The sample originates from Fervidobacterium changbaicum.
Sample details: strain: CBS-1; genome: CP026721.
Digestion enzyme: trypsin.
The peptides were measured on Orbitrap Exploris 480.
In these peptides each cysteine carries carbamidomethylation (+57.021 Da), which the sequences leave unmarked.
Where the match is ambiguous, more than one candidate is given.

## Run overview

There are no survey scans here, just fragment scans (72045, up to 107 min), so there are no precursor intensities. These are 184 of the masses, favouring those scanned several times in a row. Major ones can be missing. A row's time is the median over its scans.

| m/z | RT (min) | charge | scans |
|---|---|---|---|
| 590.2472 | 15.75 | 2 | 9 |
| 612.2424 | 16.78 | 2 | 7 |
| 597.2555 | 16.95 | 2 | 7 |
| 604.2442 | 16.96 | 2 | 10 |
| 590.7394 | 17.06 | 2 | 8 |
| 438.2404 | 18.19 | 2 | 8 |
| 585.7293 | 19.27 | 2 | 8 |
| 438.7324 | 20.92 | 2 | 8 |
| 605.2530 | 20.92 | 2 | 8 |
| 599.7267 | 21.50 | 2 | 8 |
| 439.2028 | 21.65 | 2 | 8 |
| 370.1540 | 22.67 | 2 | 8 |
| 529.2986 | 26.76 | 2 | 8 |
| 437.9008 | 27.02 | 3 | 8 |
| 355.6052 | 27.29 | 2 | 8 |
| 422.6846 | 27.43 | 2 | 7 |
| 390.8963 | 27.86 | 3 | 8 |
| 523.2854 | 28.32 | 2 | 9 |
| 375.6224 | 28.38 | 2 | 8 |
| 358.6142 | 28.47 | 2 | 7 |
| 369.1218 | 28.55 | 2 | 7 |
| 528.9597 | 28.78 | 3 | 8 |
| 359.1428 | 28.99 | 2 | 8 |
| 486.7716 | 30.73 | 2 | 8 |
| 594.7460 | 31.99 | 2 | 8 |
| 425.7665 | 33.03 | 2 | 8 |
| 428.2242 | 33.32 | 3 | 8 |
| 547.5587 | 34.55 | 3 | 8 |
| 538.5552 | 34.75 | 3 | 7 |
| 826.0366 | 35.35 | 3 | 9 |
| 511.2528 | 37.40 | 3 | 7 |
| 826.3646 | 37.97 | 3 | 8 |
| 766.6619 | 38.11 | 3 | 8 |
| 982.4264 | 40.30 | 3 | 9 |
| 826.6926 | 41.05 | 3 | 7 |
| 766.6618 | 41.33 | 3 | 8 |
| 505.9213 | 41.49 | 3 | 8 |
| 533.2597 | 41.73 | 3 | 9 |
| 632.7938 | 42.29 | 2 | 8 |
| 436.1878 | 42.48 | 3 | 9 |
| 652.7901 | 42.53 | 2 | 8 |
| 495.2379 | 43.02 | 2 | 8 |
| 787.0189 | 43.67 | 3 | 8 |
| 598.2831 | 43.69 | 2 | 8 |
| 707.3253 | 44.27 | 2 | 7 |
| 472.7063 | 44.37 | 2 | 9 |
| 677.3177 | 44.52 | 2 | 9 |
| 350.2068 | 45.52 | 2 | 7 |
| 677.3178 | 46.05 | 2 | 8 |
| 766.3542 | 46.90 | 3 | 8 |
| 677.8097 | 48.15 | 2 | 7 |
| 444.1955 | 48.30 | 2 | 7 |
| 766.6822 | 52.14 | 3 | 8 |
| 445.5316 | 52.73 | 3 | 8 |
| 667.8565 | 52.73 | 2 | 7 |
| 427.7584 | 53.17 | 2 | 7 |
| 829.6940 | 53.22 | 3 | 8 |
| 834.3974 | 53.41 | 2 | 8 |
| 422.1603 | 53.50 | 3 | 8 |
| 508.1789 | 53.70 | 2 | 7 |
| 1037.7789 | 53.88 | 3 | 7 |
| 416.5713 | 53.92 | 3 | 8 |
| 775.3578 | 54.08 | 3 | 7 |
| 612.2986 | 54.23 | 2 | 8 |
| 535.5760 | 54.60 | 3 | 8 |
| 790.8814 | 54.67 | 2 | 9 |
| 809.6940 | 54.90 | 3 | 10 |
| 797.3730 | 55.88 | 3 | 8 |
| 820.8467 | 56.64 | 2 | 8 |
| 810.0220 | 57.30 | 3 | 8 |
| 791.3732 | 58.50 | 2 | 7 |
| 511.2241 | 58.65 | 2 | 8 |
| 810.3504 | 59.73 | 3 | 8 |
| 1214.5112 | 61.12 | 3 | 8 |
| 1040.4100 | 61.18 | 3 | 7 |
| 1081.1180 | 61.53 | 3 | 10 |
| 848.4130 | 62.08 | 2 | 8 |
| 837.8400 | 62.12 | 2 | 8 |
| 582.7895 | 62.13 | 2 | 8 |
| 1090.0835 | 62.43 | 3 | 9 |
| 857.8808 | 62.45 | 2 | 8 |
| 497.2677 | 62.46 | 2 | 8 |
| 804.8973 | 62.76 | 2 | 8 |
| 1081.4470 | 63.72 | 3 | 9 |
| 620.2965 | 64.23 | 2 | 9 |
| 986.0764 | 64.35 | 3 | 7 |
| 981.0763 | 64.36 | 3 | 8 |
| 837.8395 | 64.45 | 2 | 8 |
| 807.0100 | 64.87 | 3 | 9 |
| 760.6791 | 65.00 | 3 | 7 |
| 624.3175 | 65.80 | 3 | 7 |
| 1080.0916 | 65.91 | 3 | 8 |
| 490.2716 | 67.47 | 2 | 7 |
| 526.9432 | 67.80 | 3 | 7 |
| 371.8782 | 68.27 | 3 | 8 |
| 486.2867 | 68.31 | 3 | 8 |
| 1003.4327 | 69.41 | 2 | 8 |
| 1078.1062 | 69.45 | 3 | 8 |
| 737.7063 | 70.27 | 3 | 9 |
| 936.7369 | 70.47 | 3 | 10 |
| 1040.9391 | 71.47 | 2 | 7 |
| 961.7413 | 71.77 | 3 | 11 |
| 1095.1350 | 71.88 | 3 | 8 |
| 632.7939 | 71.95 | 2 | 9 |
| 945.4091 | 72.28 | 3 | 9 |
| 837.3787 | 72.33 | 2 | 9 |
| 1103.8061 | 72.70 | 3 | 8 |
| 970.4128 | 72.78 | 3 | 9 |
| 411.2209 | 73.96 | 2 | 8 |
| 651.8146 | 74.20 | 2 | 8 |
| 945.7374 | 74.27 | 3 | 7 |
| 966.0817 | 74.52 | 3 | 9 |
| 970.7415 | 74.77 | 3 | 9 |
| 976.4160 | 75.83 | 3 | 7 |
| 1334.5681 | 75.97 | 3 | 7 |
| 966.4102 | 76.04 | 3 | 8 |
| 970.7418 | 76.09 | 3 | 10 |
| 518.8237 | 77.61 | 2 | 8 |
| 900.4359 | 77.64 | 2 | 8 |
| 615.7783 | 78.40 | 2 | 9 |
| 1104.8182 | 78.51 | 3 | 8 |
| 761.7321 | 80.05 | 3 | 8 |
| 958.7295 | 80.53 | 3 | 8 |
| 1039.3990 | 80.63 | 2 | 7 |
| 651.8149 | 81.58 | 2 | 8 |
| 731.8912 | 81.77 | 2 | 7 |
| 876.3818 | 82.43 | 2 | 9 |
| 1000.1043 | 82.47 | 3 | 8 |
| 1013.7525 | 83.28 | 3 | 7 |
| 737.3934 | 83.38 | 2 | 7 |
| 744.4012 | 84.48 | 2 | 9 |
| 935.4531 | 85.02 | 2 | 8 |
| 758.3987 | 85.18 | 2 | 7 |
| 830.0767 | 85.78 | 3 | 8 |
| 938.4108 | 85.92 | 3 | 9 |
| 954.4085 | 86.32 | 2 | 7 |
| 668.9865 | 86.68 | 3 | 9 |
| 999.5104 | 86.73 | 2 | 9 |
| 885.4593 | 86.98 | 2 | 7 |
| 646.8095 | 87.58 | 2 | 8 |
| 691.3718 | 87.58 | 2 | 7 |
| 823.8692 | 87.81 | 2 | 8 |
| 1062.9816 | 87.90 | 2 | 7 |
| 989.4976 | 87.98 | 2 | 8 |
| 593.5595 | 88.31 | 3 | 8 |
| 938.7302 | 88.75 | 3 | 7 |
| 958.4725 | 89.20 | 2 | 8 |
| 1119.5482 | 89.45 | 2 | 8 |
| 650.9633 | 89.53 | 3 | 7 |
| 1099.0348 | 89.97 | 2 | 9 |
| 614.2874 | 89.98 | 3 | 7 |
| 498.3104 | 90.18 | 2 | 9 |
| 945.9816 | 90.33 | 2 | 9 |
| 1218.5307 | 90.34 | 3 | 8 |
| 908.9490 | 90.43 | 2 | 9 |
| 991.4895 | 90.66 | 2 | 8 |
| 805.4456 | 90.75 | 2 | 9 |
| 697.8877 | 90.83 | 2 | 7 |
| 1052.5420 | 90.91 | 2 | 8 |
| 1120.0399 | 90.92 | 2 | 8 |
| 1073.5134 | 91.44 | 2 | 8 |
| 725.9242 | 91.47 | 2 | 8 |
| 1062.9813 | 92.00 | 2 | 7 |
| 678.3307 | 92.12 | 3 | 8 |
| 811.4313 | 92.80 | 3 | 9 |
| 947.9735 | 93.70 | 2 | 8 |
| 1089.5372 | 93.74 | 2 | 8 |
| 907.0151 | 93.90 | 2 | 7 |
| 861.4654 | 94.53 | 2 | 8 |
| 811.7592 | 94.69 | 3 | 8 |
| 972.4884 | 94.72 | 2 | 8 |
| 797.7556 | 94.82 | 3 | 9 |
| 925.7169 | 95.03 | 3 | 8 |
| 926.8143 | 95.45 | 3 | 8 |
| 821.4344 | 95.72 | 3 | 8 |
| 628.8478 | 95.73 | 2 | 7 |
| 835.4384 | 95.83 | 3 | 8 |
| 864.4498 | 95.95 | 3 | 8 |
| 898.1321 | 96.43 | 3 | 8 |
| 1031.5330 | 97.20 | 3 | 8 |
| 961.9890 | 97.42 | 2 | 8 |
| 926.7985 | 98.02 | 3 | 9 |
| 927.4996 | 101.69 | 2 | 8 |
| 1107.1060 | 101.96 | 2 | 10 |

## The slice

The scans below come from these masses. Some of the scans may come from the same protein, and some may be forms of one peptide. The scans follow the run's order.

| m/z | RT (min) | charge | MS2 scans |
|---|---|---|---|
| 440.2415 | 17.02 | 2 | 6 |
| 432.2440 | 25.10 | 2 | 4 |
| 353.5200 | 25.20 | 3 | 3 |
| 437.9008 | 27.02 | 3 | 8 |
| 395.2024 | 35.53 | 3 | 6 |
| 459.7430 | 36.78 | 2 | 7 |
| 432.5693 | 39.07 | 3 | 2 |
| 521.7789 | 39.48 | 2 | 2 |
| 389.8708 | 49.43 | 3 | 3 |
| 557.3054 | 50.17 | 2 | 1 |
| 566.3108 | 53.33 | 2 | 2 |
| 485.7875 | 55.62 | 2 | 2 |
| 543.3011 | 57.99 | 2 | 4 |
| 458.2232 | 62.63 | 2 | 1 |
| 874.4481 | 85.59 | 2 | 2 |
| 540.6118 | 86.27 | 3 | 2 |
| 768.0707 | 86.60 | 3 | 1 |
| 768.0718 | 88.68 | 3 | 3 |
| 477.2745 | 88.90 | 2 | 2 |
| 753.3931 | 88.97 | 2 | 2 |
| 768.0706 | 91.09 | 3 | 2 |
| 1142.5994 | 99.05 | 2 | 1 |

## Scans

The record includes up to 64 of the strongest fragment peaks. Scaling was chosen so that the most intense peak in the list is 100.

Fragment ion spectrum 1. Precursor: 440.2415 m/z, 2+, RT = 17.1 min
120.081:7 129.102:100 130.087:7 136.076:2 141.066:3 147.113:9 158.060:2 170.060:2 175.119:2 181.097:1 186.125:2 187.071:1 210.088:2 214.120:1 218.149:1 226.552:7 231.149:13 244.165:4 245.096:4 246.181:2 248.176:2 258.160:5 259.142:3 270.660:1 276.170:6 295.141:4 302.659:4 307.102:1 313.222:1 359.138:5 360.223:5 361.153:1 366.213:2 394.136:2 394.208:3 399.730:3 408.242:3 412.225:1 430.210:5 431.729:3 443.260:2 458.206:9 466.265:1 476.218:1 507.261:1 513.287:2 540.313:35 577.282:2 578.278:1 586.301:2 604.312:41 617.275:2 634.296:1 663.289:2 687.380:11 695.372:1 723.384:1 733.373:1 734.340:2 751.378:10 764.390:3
First choice: KFPM[+15.9949]NVK - 99%
Fragment annotation: y1-H2O (129.102), y5 (604.312), y5-CH4SO (540.313), y6-CH4SO (687.380), y6 (751.378), internal PM[+15.9949]NV (458.206), y1 (147.113), immonium F (120.081), y1-NH3 (130.087), b2 (276.170), b2-H2O (258.160), internal PM[+15.9949]N (359.138), y3 (360.223), y5²⁺ (302.659), b2-NH3 (259.142), precursor-NH3²⁺ (431.729), precursor-CH4SO²⁺ (408.242), y4-CH4SO (443.260), y2 (246.181), b5-NH3 (617.275), a2 (248.176), y4 (507.261), internal M[+15.9949]NV (361.153), b6 (733.373), b5 (634.296), y5-CH4SO²⁺ (270.660)

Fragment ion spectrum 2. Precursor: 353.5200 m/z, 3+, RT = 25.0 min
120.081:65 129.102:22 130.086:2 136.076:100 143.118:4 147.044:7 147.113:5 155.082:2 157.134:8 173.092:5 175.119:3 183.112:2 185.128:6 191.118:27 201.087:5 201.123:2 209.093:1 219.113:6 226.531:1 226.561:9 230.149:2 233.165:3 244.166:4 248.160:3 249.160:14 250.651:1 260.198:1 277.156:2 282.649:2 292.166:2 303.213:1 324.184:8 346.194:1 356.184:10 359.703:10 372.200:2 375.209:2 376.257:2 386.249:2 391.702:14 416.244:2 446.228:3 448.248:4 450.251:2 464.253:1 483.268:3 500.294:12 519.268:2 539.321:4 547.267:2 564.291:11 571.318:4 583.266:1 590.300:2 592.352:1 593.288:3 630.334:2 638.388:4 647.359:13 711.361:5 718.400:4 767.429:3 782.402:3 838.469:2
First choice: YLAFNM[+15.9949]RK - 99%
Fragment annotation: immonium Y (136.076), immonium F (120.081), internal AF-CO (191.118), y1-H2O (129.102), y6²⁺ (391.702), a2 (249.160), y5-CH4SO (647.359), y4-CH4SO (500.294), y4 (564.291), y5²⁺ (356.184), y6-CH4SO²⁺ (359.703), internal LA-CO (157.134), y5-CH4SO²⁺ (324.184), internal AF (219.113), internal LA (185.128), y5 (711.361), y1 (147.113), y6-CH4SO (718.400), y7²⁺ (448.248), y6 (782.402), y7-CH4SO²⁺ (416.244), y4²⁺ (282.649), y1-NH3 (130.086), y3-CH4SO (386.249), y4-NH3 (547.267), y3 (450.251), b2 (277.156), y4-CH4SO²⁺ (250.651), y2 (303.213)

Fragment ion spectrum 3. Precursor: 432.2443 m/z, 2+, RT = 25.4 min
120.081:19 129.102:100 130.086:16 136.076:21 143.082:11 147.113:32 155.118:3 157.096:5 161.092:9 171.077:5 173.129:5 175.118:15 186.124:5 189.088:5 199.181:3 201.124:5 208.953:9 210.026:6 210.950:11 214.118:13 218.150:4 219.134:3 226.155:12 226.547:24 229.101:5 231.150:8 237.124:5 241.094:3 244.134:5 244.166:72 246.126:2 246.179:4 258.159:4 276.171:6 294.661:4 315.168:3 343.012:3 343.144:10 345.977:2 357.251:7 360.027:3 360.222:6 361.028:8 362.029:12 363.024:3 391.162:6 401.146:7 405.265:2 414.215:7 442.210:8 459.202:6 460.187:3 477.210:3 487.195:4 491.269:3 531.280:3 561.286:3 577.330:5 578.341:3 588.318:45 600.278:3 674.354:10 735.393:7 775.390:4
Relative to scan 1, the neutral mass is about 15.99 Da lighter. The peaks in common include that scan's b2, y1, y2 and y3. Shifted by that mass, divided by the ion's charge: that scan's y4 to 491.269, y5 to 588.318, y5²⁺ to 294.661, y6 to 735.393.
First choice: KFPMNVK - 99%
Fragment annotation: y1-H2O (129.102), y5 (588.318), y1 (147.113), immonium F (120.081), y1-NH3 (130.086), internal PMN (343.144), internal PMNV (442.210), y6 (735.393), y3 (360.222), b2 (276.171), b2-H2O (258.159), y5²⁺ (294.661), y2 (246.179), y4 (491.269)

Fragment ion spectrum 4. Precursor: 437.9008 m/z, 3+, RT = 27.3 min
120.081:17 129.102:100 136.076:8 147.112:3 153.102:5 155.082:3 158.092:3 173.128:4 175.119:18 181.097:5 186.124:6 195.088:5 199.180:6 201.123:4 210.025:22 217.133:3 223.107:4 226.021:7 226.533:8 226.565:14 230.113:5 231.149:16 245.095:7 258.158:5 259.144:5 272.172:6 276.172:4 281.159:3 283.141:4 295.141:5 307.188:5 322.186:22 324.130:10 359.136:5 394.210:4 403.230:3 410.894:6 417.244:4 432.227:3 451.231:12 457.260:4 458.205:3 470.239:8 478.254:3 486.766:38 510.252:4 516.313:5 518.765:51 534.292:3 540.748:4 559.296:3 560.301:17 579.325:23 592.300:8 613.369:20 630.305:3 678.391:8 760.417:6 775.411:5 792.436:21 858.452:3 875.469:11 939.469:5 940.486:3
Against scan 1, the neutral mass is about 432.21 Da heavier. Shared peaks include that scan's b2. Moved by the same mass, divided by the ion's charge: scan 1's y1 to 579.325 (y4 here), y2 to 678.391 (y5 here), y3 to 792.436 (y6 here), y4 to 939.469 (y7 here), y5²⁺ to 518.765 (y8²⁺ here).
First choice: KFPM[+15.9949]NVKEFR - 99%
Fragment annotation: y8²⁺ (518.765), y8-CH4SO²⁺ (486.766), y4 (579.325), y2 (322.186), y6 (792.436), y1 (175.119), immonium F (120.081), y9-CH4SO²⁺ (560.301), y3 (451.231), y7-CH4SO (875.469), y9²⁺ (592.300), y7²⁺ (470.239), y5 (678.391), internal PM[+15.9949]N (359.136), y7 (939.469), b2-NH3 (259.144), y6-NH3 (775.411), b2-H2O (258.158), b2 (276.172), y8-NH3²⁺ (510.252), y1-NH3 (158.092), internal PM[+15.9949]NV (458.205), precursor-NH3³⁺ (432.227), y4-H2O²⁺ (281.159)

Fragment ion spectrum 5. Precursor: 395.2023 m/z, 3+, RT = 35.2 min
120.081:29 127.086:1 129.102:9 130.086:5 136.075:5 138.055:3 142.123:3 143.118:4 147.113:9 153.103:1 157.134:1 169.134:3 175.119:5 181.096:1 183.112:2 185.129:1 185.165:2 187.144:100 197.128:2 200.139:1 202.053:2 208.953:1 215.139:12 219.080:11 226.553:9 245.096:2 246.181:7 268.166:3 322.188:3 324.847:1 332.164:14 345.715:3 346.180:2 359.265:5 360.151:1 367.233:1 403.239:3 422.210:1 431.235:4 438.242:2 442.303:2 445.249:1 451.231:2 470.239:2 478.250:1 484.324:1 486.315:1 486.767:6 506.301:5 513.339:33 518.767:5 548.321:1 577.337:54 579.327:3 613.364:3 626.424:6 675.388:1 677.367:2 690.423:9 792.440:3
Relative to scan 4, the neutral mass is about 128.10 Da lighter. The peaks in common include scan 4's y1, y2, y3, y4, y6, y7²⁺ and y8²⁺.
First choice: FPM[+15.9949]NVKEFR - 90%
Fragment annotation: immonium F (120.081), y8-CH4SO²⁺ (486.767), y8²⁺ (518.767), y1 (175.119), y6 (792.440), y2 (322.188), y4 (579.327), y8³⁺ (346.180), y3 (451.231), y7²⁺ (470.239), y7-CH4SO²⁺ (438.242)

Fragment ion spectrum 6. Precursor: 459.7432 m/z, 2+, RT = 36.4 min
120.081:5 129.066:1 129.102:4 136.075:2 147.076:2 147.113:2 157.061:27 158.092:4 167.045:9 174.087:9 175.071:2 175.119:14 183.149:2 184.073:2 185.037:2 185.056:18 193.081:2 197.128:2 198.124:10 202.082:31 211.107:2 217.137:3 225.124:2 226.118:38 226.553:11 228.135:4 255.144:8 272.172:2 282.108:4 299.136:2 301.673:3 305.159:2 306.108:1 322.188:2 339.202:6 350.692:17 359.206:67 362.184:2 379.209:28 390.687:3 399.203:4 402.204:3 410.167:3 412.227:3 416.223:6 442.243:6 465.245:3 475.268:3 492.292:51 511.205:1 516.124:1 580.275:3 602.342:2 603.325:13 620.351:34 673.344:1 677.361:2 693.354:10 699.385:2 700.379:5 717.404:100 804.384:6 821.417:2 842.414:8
First choice: SNPQLGFR - 99%
Fragment annotation: y6 (717.404), y6²⁺ (359.206), y4 (492.292), internal PQ (226.118), y5 (620.351), b2 (202.082), y3 (379.209), b2-NH3 (185.056), y6-NH3²⁺ (350.692), y1 (175.119), y5-NH3 (603.325), internal PQ-CO (198.124), a2 (174.087), internal PQL (339.202), y7²⁺ (416.223), immonium F (120.081), y6-NH3 (700.379), b3-NH3 (282.108), y1-NH3 (158.092), b6-NH3 (580.275), y4-NH3 (475.268), b4-NH3 (410.167), b3 (299.136), y3-NH3 (362.184), y2 (322.188), y2-NH3 (305.159), b2-H2O (184.073)

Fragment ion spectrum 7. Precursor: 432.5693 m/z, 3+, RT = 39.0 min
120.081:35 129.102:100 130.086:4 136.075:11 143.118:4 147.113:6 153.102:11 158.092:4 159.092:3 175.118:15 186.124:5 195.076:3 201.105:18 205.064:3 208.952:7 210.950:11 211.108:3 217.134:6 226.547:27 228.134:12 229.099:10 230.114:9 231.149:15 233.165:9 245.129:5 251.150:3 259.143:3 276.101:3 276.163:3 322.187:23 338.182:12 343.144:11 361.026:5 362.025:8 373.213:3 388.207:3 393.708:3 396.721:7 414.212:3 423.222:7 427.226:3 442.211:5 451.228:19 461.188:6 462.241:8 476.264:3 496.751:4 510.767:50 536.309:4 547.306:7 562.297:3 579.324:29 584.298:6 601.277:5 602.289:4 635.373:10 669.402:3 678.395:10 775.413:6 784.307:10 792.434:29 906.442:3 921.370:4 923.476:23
Relative to scan 4, this peptide measures about 15.99 Da lighter. The peaks in common include that scan's y1, y2, y3, y4, y5 and y6. Shifted by that mass, divided by the ion's charge: that scan's y7 to 923.476, y7²⁺ to 462.241, y8²⁺ to 510.767, y9²⁺ to 584.298.
First choice: KFPMNVKEFR - 99%
Fragment annotation: y8²⁺ (510.767), immonium F (120.081), y6 (792.434), y4 (579.324), y2 (322.187), y7 (923.476), y3 (451.228), internal PM-CO (201.105), y1 (175.118), internal PMN (343.144), internal PM (229.099), y5 (678.395), y7²⁺ (462.241), y6²⁺ (396.721), internal FP-CO (217.134), y9²⁺ (584.298), y6-NH3 (775.413), internal FP (245.129), b5-NH3 (601.277), internal PMNV (442.211), y1-NH3 (158.092), b2-NH3 (259.143), y4-NH3 (562.297), y7-NH3 (906.442), y6-NH3²⁺ (388.207)

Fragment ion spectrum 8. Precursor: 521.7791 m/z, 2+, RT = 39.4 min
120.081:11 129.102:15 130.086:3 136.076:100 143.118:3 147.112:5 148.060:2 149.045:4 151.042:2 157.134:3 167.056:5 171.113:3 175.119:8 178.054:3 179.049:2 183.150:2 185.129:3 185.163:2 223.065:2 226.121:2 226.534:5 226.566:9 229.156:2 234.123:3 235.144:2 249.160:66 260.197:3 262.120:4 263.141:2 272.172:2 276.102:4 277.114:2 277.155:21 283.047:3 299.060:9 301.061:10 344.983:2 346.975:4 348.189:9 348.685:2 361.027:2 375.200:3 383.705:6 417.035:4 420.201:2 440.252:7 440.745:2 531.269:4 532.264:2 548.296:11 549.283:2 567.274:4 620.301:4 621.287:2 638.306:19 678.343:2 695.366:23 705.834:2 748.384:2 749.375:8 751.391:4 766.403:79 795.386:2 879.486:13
Compared with scan 2, this peptide measures about 15.99 Da lighter. Shared peaks include that scan's b2 and y1. Moved by the same mass, divided by the ion's charge: that scan's y4 to 548.296, y5 to 695.366, y6 to 766.403, y6²⁺ to 383.705, y7²⁺ to 440.252.
First choice: YLAFNMRK - 98%
Fragment annotation: immonium Y (136.076), y6 (766.403), a2 (249.160), y5 (695.366), b2 (277.155), y1-H2O (129.102), y7 (879.486), y4 (548.296), immonium F (120.081), b3 (348.189), y6-NH3 (749.375), y7²⁺ (440.252), y6²⁺ (383.705), y1 (147.112), y4-NH3 (531.269), internal FN (262.120), internal LA-CO (157.134), y1-NH3 (130.086), internal FN-CO (234.123), internal LA (185.129), y5-NH3 (678.343)

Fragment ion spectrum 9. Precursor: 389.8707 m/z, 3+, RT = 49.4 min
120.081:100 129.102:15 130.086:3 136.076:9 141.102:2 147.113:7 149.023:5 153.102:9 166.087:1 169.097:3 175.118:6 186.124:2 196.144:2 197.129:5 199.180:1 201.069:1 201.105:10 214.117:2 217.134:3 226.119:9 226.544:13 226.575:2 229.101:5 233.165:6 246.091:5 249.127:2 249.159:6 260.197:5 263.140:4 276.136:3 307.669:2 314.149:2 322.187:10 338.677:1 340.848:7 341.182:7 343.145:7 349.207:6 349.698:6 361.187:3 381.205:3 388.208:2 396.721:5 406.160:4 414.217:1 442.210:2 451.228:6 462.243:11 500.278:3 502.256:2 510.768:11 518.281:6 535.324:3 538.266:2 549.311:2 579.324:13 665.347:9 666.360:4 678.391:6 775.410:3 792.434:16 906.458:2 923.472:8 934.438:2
Against scan 5, the neutral mass is about 15.99 Da lighter. Shared peaks include scan 5's y1, y2, y3, y4 and y6. Moved by the same mass, divided by the ion's charge: scan 5's y7²⁺ to 462.243, y8²⁺ to 510.768, y8³⁺ to 340.848.
First choice: FPMNVKEFR - 99%
Fragment annotation: immonium F (120.081), y6 (792.434), y4 (579.324), y7²⁺ (462.243), y8²⁺ (510.768), y2 (322.187), internal PM-CO (201.105), y3²⁺ (226.119), y7 (923.472), internal PMN (343.145), y8³⁺ 13C (341.182), y8³⁺ (340.848), y3 (451.228), y5 (678.391), y1 (175.118), internal PM (229.101), y6²⁺ (396.721), internal MN (246.091), a2 (217.134), y6-NH3 (775.410), internal NV-CO (186.124), internal PMNV (442.210), y7-NH3 (906.458), y8-NH3²⁺ (502.256), y6-NH3²⁺ (388.208), internal NV (214.117)

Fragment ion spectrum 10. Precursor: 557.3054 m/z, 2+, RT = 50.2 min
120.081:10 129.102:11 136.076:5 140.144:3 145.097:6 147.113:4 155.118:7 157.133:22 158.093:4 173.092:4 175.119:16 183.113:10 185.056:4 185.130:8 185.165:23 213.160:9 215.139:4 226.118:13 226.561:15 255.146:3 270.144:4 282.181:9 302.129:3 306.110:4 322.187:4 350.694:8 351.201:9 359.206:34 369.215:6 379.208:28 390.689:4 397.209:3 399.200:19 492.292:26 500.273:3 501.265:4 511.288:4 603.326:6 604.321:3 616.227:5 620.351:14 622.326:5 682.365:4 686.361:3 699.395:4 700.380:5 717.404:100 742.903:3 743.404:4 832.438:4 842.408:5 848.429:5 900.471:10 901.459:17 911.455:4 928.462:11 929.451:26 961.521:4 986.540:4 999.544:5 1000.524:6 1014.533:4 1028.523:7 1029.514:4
Compared with scan 6, this peptide measures about 195.12 Da heavier. Recurring here: that scan's y1, y2, y3, y4, y5, y6 and y6²⁺. Moved by the same mass: that scan's b2 to 397.209 (b4 here).
First choice: IVSN[-17.0265]PQLGFR - 75%
Fragment annotation: y6 (717.404), y6²⁺ (359.206), y3 (379.208), y4 (492.292), a2 (185.165), y7-NH3²⁺ (399.200), y8 (901.459), y1 (175.119), y5 (620.351), internal PQ (226.118), immonium F (120.081), b3-H2O (282.181), b2 (213.160), y6-NH3²⁺ (350.694), y5-NH3 (603.326), y9 (1000.524), a4 (369.215), y6-NH3 (700.380), b6 (622.326), y1-NH3 (158.093), y2 (322.187), internal SN[-17.0265] (185.056), b4 (397.209)

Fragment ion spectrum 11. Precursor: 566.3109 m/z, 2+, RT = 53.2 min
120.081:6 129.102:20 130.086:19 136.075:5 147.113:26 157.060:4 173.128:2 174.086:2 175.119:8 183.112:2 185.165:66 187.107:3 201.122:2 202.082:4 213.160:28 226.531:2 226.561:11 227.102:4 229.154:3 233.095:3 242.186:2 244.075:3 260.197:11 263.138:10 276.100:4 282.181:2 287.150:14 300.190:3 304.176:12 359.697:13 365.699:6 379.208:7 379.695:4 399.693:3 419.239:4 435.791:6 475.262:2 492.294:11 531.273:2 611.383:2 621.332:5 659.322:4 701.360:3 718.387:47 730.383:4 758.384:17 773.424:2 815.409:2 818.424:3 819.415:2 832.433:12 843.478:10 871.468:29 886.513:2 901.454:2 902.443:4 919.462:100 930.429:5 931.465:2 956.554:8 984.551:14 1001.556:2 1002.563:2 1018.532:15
Relative to scan 6, the neutral mass is about 213.14 Da heavier. Shared peaks include scan 6's y1, y3 and y4.
First choice: IVSNPQ[+0.9840]LGFR - 99%
Fragment annotation: y8 (919.462), a2 (185.165), y6 (718.387), b2 (213.160), y9 (1018.532), y6²⁺ (359.697), y7 (832.433), y2-H2O (304.176), y4 (492.294), y1 (175.119), y3 (379.208), immonium F (120.081), y5 (621.332), internal SN (202.082), internal PQ[+0.9840] (227.102), y8-NH3 (902.443), b3 (300.190), y6-NH3 (701.360), internal VS (187.107), internal SN-CO (174.086), y7-NH3 (815.409), y8-H2O (901.454), b3-H2O (282.181), y4-NH3 (475.262)

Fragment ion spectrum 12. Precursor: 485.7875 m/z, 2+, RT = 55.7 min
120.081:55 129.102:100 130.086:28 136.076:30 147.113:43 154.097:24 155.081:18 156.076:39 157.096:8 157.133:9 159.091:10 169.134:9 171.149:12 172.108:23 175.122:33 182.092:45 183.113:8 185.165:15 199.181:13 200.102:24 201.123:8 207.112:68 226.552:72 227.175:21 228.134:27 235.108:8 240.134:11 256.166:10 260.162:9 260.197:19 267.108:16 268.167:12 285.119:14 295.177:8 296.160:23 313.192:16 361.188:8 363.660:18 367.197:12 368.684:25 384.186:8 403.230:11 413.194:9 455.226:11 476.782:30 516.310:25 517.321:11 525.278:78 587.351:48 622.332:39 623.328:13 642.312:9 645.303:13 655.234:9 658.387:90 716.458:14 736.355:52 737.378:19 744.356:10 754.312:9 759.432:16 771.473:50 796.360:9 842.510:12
First choice: QAIAALIDR - 99%
Fragment annotation: y6 (658.387), y7 (771.473), y5 (587.351), b2-H2O (182.092), y1 (175.122), precursor-H2O²⁺ (476.782), y4 (516.310), b2 (200.102), b3-NH3 (296.160), a2 (172.108), b3 (313.192), b4-NH3 (367.197), y8 (842.510), y3 (403.230), internal AIA (256.166), b3-H2O (295.177)

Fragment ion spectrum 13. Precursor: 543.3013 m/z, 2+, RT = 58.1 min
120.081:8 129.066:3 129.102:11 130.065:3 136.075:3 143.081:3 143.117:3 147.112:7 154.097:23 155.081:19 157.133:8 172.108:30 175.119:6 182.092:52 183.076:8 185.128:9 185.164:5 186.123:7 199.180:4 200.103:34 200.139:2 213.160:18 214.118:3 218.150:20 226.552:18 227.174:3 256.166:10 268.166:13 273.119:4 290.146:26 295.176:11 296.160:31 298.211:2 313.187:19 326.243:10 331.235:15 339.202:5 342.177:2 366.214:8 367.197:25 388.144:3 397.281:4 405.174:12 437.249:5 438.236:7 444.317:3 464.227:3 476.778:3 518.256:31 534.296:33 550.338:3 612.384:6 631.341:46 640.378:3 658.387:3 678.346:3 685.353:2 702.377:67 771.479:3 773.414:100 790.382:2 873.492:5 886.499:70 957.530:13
Against scan 12, this peptide measures about 115.03 Da heavier. Shared peaks include scan 12's b2 and b3. Moved by the same mass: that scan's y1 to 290.146 (y2 here), y3 to 518.256 (y4 here), y4 to 631.341 (y5 here), y5 to 702.377 (y6 here), y6 to 773.414 (y7 here).
First choice: QAIAALIDRD - 99%
Fragment annotation: y7 (773.414), y8 (886.499), y6 (702.377), b2-H2O (182.092), y5 (631.341), b2 (200.103), precursor-H2O²⁺ (534.296), y4 (518.256), b3-NH3 (296.160), a2 (172.108), y2 (290.146), b4-NH3 (367.197), b3 (313.187), y9 (957.530), y3 (405.174), b3-H2O (295.176), internal AIA (256.166), internal AI (185.128), b4-H2O (366.214), b2-NH3 (183.076), internal AI-CO (157.133), b5-NH3 (438.236), b5-H2O (437.249), internal LI-CO (199.180), y2-NH3 (273.119), y3-NH3 (388.144), internal LI (227.174), b9²⁺ (476.778), internal AA (143.081), b6-H2O (550.338), internal ALI (298.211), y6-NH3 (685.353)

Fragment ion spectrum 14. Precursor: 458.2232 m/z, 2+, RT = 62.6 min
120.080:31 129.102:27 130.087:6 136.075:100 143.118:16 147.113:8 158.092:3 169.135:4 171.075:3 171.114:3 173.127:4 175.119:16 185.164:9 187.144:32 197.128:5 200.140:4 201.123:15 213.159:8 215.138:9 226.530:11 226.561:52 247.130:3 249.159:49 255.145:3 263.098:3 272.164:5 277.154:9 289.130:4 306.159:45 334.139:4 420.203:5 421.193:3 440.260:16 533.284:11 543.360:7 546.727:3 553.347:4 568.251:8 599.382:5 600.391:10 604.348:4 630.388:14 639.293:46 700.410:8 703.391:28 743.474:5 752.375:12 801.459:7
Compared with scan 8, the neutral mass is about 127.11 Da lighter. Recurring here: that scan's b2. Shifted by that mass: that scan's y5 to 568.251 (y4 here), y6 to 639.293 (y5 here), y7 to 752.375 (y6 here).
First choice: YLAFN[+0.9840]MR - 98%
Fragment annotation: immonium Y (136.075), a2 (249.159), y5 (639.293), y2 (306.159), immonium F (120.080), y1 (175.119), y6 (752.375), b2 (277.154), y4 (568.251), y2-NH3 (289.130), internal AFN[+0.9840] (334.139), y1-NH3 (158.092)

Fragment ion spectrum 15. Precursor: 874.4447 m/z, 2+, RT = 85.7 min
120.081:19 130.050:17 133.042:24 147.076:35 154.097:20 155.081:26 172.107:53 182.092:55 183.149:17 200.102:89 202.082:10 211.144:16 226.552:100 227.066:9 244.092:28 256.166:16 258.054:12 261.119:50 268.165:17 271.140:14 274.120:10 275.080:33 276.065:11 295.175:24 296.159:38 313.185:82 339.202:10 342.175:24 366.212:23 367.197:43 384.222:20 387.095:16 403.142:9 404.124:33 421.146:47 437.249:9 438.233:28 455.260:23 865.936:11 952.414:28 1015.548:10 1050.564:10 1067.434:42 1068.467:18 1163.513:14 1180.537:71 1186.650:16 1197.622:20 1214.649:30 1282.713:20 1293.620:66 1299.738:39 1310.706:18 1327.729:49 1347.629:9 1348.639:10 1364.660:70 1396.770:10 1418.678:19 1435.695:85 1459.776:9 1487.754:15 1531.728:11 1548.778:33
Against scan 13, this peptide measures about 662.29 Da heavier. Recurring here: that scan's b2 and b3. Moved by the same mass: scan 13's y4 to 1180.537 (y9 here), y5 to 1293.620 (y10 here), y6 to 1364.660 (y11 here), y7 to 1435.695 (y12 here), y8 to 1548.778 (y13 here).
First choice: QAIAALIDRDFICNQ - 99%
Fragment annotation: b2 (200.102), y12 (1435.695), b3 (313.185), y9 (1180.537), y11 (1364.660), y10 (1293.620), b2-H2O (182.092), a2 (172.107), y2 (261.119), b12 (1327.729), y3 (421.146), b4-NH3 (367.197), a12 (1299.738), b3-NH3 (296.159), y1 (147.076), y13 (1548.778), y3-NH3 (404.124), internal CN (275.080), b11 (1214.649), b5-NH3 (438.233), y2-NH3 (244.092), b3-H2O (295.175), immonium C(cam) (133.042), b4-H2O (366.212), b5 (455.260), b4 (384.222), b11-NH3 (1197.622), y12-NH3 (1418.678), immonium F (120.081), b12-NH3 (1310.706), y1-NH3 (130.050), internal AIA (256.166), a11 (1186.650), b13 (1487.754), y9-NH3 (1163.513), internal IC (274.120), y11-NH3 13C (1348.639), b5-H2O (437.249), y11-NH3 (1347.629), a13 (1459.776)

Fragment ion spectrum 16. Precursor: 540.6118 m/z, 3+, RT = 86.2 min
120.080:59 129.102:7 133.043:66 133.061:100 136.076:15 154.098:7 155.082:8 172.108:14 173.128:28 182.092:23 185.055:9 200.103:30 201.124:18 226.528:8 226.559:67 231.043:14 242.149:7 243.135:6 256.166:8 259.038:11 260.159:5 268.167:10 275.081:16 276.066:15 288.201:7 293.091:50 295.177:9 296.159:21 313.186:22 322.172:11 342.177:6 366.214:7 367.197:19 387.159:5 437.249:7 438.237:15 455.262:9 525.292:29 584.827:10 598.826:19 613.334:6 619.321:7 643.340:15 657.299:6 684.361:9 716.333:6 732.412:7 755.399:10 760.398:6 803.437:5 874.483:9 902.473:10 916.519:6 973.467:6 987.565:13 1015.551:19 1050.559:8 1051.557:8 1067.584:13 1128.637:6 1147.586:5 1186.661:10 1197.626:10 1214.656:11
Against scan 15, this peptide measures about 128.06 Da lighter. Shared peaks include that scan's b2, b3, b5 and b11. Moved by the same mass: scan 15's y2 to 133.061 (y1 here), y3 to 293.091 (y2 here).
First choice: QAIAALIDRDFICN - 99%
Fragment annotation: y1 (133.061), immonium C(cam) (133.043), immonium F (120.080), y2 (293.091), b2 (200.103), b10-H2O²⁺ (525.292), b2-H2O (182.092), b3 (313.186), b3-NH3 (296.159), b4-NH3 (367.197), b11-H2O²⁺ (598.826), y2-H2O (275.081), y2-NH3 (276.066), b5-NH3 (438.237), a2 (172.108), b10 (1067.584), b11 (1214.656), b11-NH3 (1197.626), a11 (1186.661), b3-H2O (295.177), b5 (455.262), b10-NH3 13C (1051.557), internal AIA (256.166), b10-NH3 (1050.559), b5-H2O (437.249), b4-H2O (366.214), internal DRD (387.159)

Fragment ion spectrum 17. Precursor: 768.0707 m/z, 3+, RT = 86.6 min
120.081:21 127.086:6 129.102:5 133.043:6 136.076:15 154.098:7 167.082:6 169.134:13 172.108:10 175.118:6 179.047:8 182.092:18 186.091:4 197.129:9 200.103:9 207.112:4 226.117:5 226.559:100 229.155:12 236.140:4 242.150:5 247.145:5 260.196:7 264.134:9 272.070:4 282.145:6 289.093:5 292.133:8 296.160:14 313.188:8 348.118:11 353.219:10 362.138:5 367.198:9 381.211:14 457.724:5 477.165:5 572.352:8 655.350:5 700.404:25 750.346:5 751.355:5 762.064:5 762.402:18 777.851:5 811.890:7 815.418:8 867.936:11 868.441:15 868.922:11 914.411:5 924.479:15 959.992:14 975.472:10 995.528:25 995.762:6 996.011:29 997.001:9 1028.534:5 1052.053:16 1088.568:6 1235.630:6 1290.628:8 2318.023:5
Relative to scan 15, this peptide measures about 554.32 Da heavier. Shared peaks include that scan's b2 and b3. Moved by the same mass: that scan's y3 to 975.472 (y8 here).
First choice: QAIAALIDRDFICN[+0.9840]QVLQGR - 95%
Fragment annotation: y17²⁺ (995.528), y6 (700.404), immonium F (120.081), b2-H2O (182.092), precursor-NH3³⁺ (762.402), y18²⁺ (1052.053), y14²⁺ 13C (868.441), y15²⁺ (924.479), y16²⁺ (959.992), b3-NH3 (296.160), y14²⁺ (867.936), y8 (975.472), a2 (172.108), b2 (200.103), b4-NH3 (367.198), y5 (572.352), b3 (313.188), y9 (1088.568), y10 (1235.630), y1 (175.118), immonium C(cam) (133.043), precursor-H2O³⁺ (762.064)

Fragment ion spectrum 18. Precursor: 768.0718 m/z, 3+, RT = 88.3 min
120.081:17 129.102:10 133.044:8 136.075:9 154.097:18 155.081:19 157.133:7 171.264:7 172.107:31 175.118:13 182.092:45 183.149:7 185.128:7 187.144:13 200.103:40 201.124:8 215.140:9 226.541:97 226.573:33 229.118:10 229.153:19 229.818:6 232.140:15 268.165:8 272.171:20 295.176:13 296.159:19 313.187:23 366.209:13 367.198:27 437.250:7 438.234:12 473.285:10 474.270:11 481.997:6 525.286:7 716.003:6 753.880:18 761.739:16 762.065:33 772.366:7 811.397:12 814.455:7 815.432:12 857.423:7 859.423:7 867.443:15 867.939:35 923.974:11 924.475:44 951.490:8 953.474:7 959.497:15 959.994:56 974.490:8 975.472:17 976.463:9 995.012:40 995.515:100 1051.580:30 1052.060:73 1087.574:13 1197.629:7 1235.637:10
First choice: QAIAALIDRDFICNQVLQ[+0.9840]GR - 40%; QAIAALIDRDFICN[+0.9840]QVLQGR - 35%; QAIAALIDRDFICNQ[+0.9840]VLQGR - 20%
Fragment annotation for the leading candidate: y17²⁺ (995.515), y18²⁺ (1052.060), y16²⁺ (959.994), b2-H2O (182.092), y15²⁺ (924.475), b2 (200.103), y14²⁺ (867.939), precursor-H2O³⁺ (762.065), a2 (172.107), b4-NH3 (367.198), b3 (313.187), b3-NH3 (296.159), y12²⁺ (753.880), immonium F (120.081), y8 (975.472), y2 (232.140), b4-H2O (366.209), b3-H2O (295.176), y19²⁺ (1087.574), y1 (175.118), b5-NH3 (438.234), y13²⁺ (811.397), y7 (815.432), y4 (474.270), internal ID (229.118), y10 (1235.637), internal ID-CO (201.124), y16-NH3²⁺ (951.490), immonium C(cam) (133.044), y14-NH3²⁺ (859.423), b11-NH3 (1197.629), b5-H2O (437.250), internal AI-CO (157.133), b10-H2O²⁺ (525.286), internal AI (185.128)

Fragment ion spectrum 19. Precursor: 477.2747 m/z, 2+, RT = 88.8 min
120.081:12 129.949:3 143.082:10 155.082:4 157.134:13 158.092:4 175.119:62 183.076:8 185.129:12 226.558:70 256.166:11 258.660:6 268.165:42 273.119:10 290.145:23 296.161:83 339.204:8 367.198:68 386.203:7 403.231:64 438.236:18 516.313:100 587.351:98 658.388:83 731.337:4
Compared with scan 12, this peptide measures about 17.03 Da lighter. Recurring here: that scan's y1, y3, y4, y5 and y6. Moved by the same mass: that scan's b2 to 183.076, b3 to 296.161.
First choice: [-17.0265]-QAIAALIDR - 99%
Fragment annotation: y4 (516.313), y5 (587.351), y6 (658.388), b3 (296.161), b4 (367.198), y3 (403.231), y1 (175.119), a3 (268.165), y2 (290.145), b5 (438.236), internal AI-CO (157.134), internal AI (185.129), internal AIA (256.166), y2-NH3 (273.119), internal AA (143.082), b2 (183.076), a4 (339.204), y3-NH3 (386.203), y4²⁺ (258.660), a2 (155.082), y1-NH3 (158.092)

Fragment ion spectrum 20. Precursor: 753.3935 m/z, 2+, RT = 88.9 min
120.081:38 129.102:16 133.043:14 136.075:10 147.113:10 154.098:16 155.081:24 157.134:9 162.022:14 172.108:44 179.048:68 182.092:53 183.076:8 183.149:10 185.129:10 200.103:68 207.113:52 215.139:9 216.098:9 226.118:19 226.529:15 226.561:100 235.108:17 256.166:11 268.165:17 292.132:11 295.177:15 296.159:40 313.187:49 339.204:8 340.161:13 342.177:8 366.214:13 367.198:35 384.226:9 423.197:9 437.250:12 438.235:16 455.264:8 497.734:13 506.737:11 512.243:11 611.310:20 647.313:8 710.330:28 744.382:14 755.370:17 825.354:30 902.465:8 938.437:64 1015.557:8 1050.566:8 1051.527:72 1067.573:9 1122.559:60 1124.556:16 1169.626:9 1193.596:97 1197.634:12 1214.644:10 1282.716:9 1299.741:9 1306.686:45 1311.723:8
Against scan 16, this peptide measures about 114.04 Da lighter. Recurring here: that scan's b2, b3, b5, b10 and b11. Shifted by that mass: scan 16's y2 to 179.048 (y1 here).
First choice: QAIAALIDRDFIC - 99%
Fragment annotation: y10 (1193.596), y8 (1051.527), b2 (200.103), y1 (179.048), y7 (938.437), y9 (1122.559), b2-H2O (182.092), b3 (313.187), y11 (1306.686), a2 (172.108), b3-NH3 (296.159), immonium F (120.081), b4-NH3 (367.198), y6 (825.354), y5 (710.330), b5-NH3 (438.235), b3-H2O (295.177), precursor-H2O²⁺ (744.382), immonium C(cam) (133.043), b4-H2O (366.214), b5-H2O (437.250), b11-NH3 (1197.634), internal AIA (256.166), y2 (292.132), internal AI (185.129), b11 (1214.644), b10 (1067.573), internal AI-CO (157.134), b4 (384.226), b5 (455.264), b10-NH3 (1050.566), b2-NH3 (183.076)

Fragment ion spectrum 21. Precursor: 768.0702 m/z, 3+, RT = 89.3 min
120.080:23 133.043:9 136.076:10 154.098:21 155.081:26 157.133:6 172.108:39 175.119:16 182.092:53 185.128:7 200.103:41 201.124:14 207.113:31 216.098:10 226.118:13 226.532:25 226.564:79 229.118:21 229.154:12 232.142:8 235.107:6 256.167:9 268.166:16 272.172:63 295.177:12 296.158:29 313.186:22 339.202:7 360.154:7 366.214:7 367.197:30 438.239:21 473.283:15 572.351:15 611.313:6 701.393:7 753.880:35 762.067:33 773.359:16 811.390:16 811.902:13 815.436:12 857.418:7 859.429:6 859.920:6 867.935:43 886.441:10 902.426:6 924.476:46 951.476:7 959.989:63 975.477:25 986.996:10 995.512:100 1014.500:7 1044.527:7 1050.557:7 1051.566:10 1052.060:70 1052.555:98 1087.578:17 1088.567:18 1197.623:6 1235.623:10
The same precursor as scan 17, but 3 min later. A modification may sit on another residue here, which would move the fragments between the two sites. Shared peaks include scan 17's y5, y8, y10, y14²⁺, y15²⁺, y16²⁺, y17²⁺ and y18²⁺.
First choice: QAIAALIDRDFICNQ[+0.9840]VLQGR - 90%; QAIAALIDRDFICN[+0.9840]QVLQGR - 5%
Fragment annotation for the leading candidate: y17²⁺ (995.512), y18²⁺ 13C (1052.555), y18²⁺ (1052.060), y16²⁺ (959.989), b2-H2O (182.092), y15²⁺ (924.476), y14²⁺ (867.935), b2 (200.103), a2 (172.108), y12²⁺ (753.880), precursor-H2O³⁺ (762.067), b4-NH3 (367.197), b3-NH3 (296.158), y8 (975.477), immonium F (120.080), b3 (313.186), b5-NH3 (438.239), internal ID (229.118), y19²⁺ (1087.578), y13²⁺ (811.390), y1 (175.119), y5 (572.351), y4 (473.283), internal ID-CO (201.124), y7 (815.436), b3-H2O (295.177), y17-NH3²⁺ (986.996), y10 (1235.623), internal AIA (256.167), immonium C(cam) (133.043), y2 (232.142), internal AI (185.128), y6 (701.393), b4-H2O (366.214), y16-NH3²⁺ (951.476), b15-NH3²⁺ (857.418), b10-NH3 (1050.557), internal AI-CO (157.133), b11-NH3 (1197.623), y14-NH3²⁺ (859.429)

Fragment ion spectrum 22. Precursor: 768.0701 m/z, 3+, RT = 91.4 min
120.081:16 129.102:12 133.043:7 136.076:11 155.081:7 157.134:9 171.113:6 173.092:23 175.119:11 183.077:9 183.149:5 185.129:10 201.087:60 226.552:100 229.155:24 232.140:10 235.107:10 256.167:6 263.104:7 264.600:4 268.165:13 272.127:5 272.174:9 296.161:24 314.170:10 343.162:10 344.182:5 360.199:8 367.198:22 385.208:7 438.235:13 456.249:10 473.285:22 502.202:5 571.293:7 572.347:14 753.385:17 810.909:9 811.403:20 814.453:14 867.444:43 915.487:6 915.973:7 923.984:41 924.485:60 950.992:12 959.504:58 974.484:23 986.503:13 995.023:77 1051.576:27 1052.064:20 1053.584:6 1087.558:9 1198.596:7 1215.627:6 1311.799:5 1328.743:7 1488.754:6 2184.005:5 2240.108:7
Same precursor as scan 21, but 2 min later. A modification may sit on another residue here, which would move the fragments between the two sites. Shared peaks include scan 21's y1, y2, y4 and y5.
First choice: Q[+0.9840]AIAALIDRDFICNQVLQGR - 99%
Fragment annotation: y17²⁺ (995.023), y15²⁺ 13C (924.485), b2 (201.087), y16²⁺ (959.504), y14²⁺ (867.444), y15²⁺ (923.984), b3-H2O (296.161), a2 (173.092), y8 (974.484), y4 (473.285), b4-H2O (367.198), y12²⁺ (753.385), immonium F (120.081), y5 (572.347), y7 (814.453), y17-NH3²⁺ (986.503), b5-H2O (438.235), y16-NH3²⁺ (950.992), y1 (175.119), y2 (232.140), b3 (314.170), internal AI (185.129), b5 (456.249), internal DF-CO (235.107), y13²⁺ (810.909), b2-H2O (183.077), internal AI-CO (157.134), y9 (1087.558), y3 (360.199), b4 (385.208), internal DF (263.104), immonium C(cam) (133.043), b11 (1215.627), b13 (1488.754), internal AIA (256.167)

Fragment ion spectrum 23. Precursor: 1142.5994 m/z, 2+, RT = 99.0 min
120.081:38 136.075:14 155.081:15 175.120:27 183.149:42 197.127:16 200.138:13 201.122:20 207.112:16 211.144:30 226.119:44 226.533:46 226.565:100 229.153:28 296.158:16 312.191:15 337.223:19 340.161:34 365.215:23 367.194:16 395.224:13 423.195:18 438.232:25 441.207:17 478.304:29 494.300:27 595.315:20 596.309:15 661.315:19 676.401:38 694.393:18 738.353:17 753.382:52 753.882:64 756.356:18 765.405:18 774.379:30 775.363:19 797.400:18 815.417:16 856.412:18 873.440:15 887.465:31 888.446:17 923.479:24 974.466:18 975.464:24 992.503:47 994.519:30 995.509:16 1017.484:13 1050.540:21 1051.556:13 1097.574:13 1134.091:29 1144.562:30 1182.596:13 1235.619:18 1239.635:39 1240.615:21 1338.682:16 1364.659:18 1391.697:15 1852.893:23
Compared with scan 19, the neutral mass is about 1330.65 Da heavier. The peaks in common include scan 19's b3, b4, b5 and y1.
First choice: [-17.0265]-QAIAALIDRDFICNQVLQGR - 90%
Fragment annotation: y12²⁺ 13C (753.882), y12²⁺ (753.382), immonium F (120.081), y1 (175.120), b5 (438.232), b10 (1050.540), y8 (974.466), b3 (296.158), b4 (367.194), a2 (155.081), y18²⁺ (1051.556)

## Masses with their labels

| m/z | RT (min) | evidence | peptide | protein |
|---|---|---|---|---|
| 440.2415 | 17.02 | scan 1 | KFPM[+15.9949]NVK | ABC transporter substrate-binding protein (A0ABX5QRL8) |
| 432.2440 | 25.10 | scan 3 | KFPMNVK | ABC transporter substrate-binding protein (A0ABX5QRL8) |
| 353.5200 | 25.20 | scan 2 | YLAFNM[+15.9949]RK | ABC transporter substrate-binding protein (A0ABX5QRL8) |
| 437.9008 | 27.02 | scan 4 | KFPM[+15.9949]NVKEFR | ABC transporter substrate-binding protein (A0ABX5QRL8) |
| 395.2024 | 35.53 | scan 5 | FPM[+15.9949]NVKEFR | ABC transporter substrate-binding protein (A0ABX5QRL8) |
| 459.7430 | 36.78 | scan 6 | SNPQLGFR | ABC transporter substrate-binding protein (A0ABX5QRL8) |
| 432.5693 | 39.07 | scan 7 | KFPMNVKEFR | ABC transporter substrate-binding protein (A0ABX5QRL8) |
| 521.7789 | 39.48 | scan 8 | YLAFNMRK | ABC transporter substrate-binding protein (A0ABX5QRL8) |
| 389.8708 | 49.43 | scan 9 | FPMNVKEFR | ABC transporter substrate-binding protein (A0ABX5QRL8) |
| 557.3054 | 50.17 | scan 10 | IVSN[-17.0265]PQLGFR (uncertain) | ABC transporter substrate-binding protein (A0ABX5QRL8), if the peptide is right |
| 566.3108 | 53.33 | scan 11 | IVSNPQ[+0.9840]LGFR | ABC transporter substrate-binding protein (A0ABX5QRL8) |
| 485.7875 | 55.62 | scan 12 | QAIAALIDR | ABC transporter substrate-binding protein (A0ABX5QRL8) |
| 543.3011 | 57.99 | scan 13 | QAIAALIDRD | ABC transporter substrate-binding protein (A0ABX5QRL8) |
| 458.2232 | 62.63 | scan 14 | YLAFN[+0.9840]MR | ABC transporter substrate-binding protein (A0ABX5QRL8) |
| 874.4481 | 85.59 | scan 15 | QAIAALIDRDFICNQ | ABC transporter substrate-binding protein (A0ABX5QRL8) |
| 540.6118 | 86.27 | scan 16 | QAIAALIDRDFICN | ABC transporter substrate-binding protein (A0ABX5QRL8) |
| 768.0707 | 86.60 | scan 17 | QAIAALIDRDFICN[+0.9840]QVLQGR | ABC transporter substrate-binding protein (A0ABX5QRL8) |
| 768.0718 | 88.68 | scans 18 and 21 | QAIAALIDRDFICNQ[+0.9840]VLQGR (site uncertain) | ABC transporter substrate-binding protein (A0ABX5QRL8) |
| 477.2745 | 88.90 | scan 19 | [-17.0265]-QAIAALIDR | ABC transporter substrate-binding protein (A0ABX5QRL8) |
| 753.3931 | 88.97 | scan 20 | QAIAALIDRDFIC | ABC transporter substrate-binding protein (A0ABX5QRL8) |
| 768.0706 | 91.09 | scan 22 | Q[+0.9840]AIAALIDRDFICNQVLQGR | ABC transporter substrate-binding protein (A0ABX5QRL8) |
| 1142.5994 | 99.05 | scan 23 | [-17.0265]-QAIAALIDRDFICNQVLQGR | ABC transporter substrate-binding protein (A0ABX5QRL8) |

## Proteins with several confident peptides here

- Scans 1, 2, 3, 4, 5, 6, 7, 8, 9, 11, 12, 13, 14, 15, 16, 17, 18, 19, 20, 21, 22 and 23: 13 peptides of ABC transporter substrate-binding protein (CBS1_04840, A0ABX5QRL8). These scans cover residues 313-359 of its 604 residues. Scan 10 may belong here too.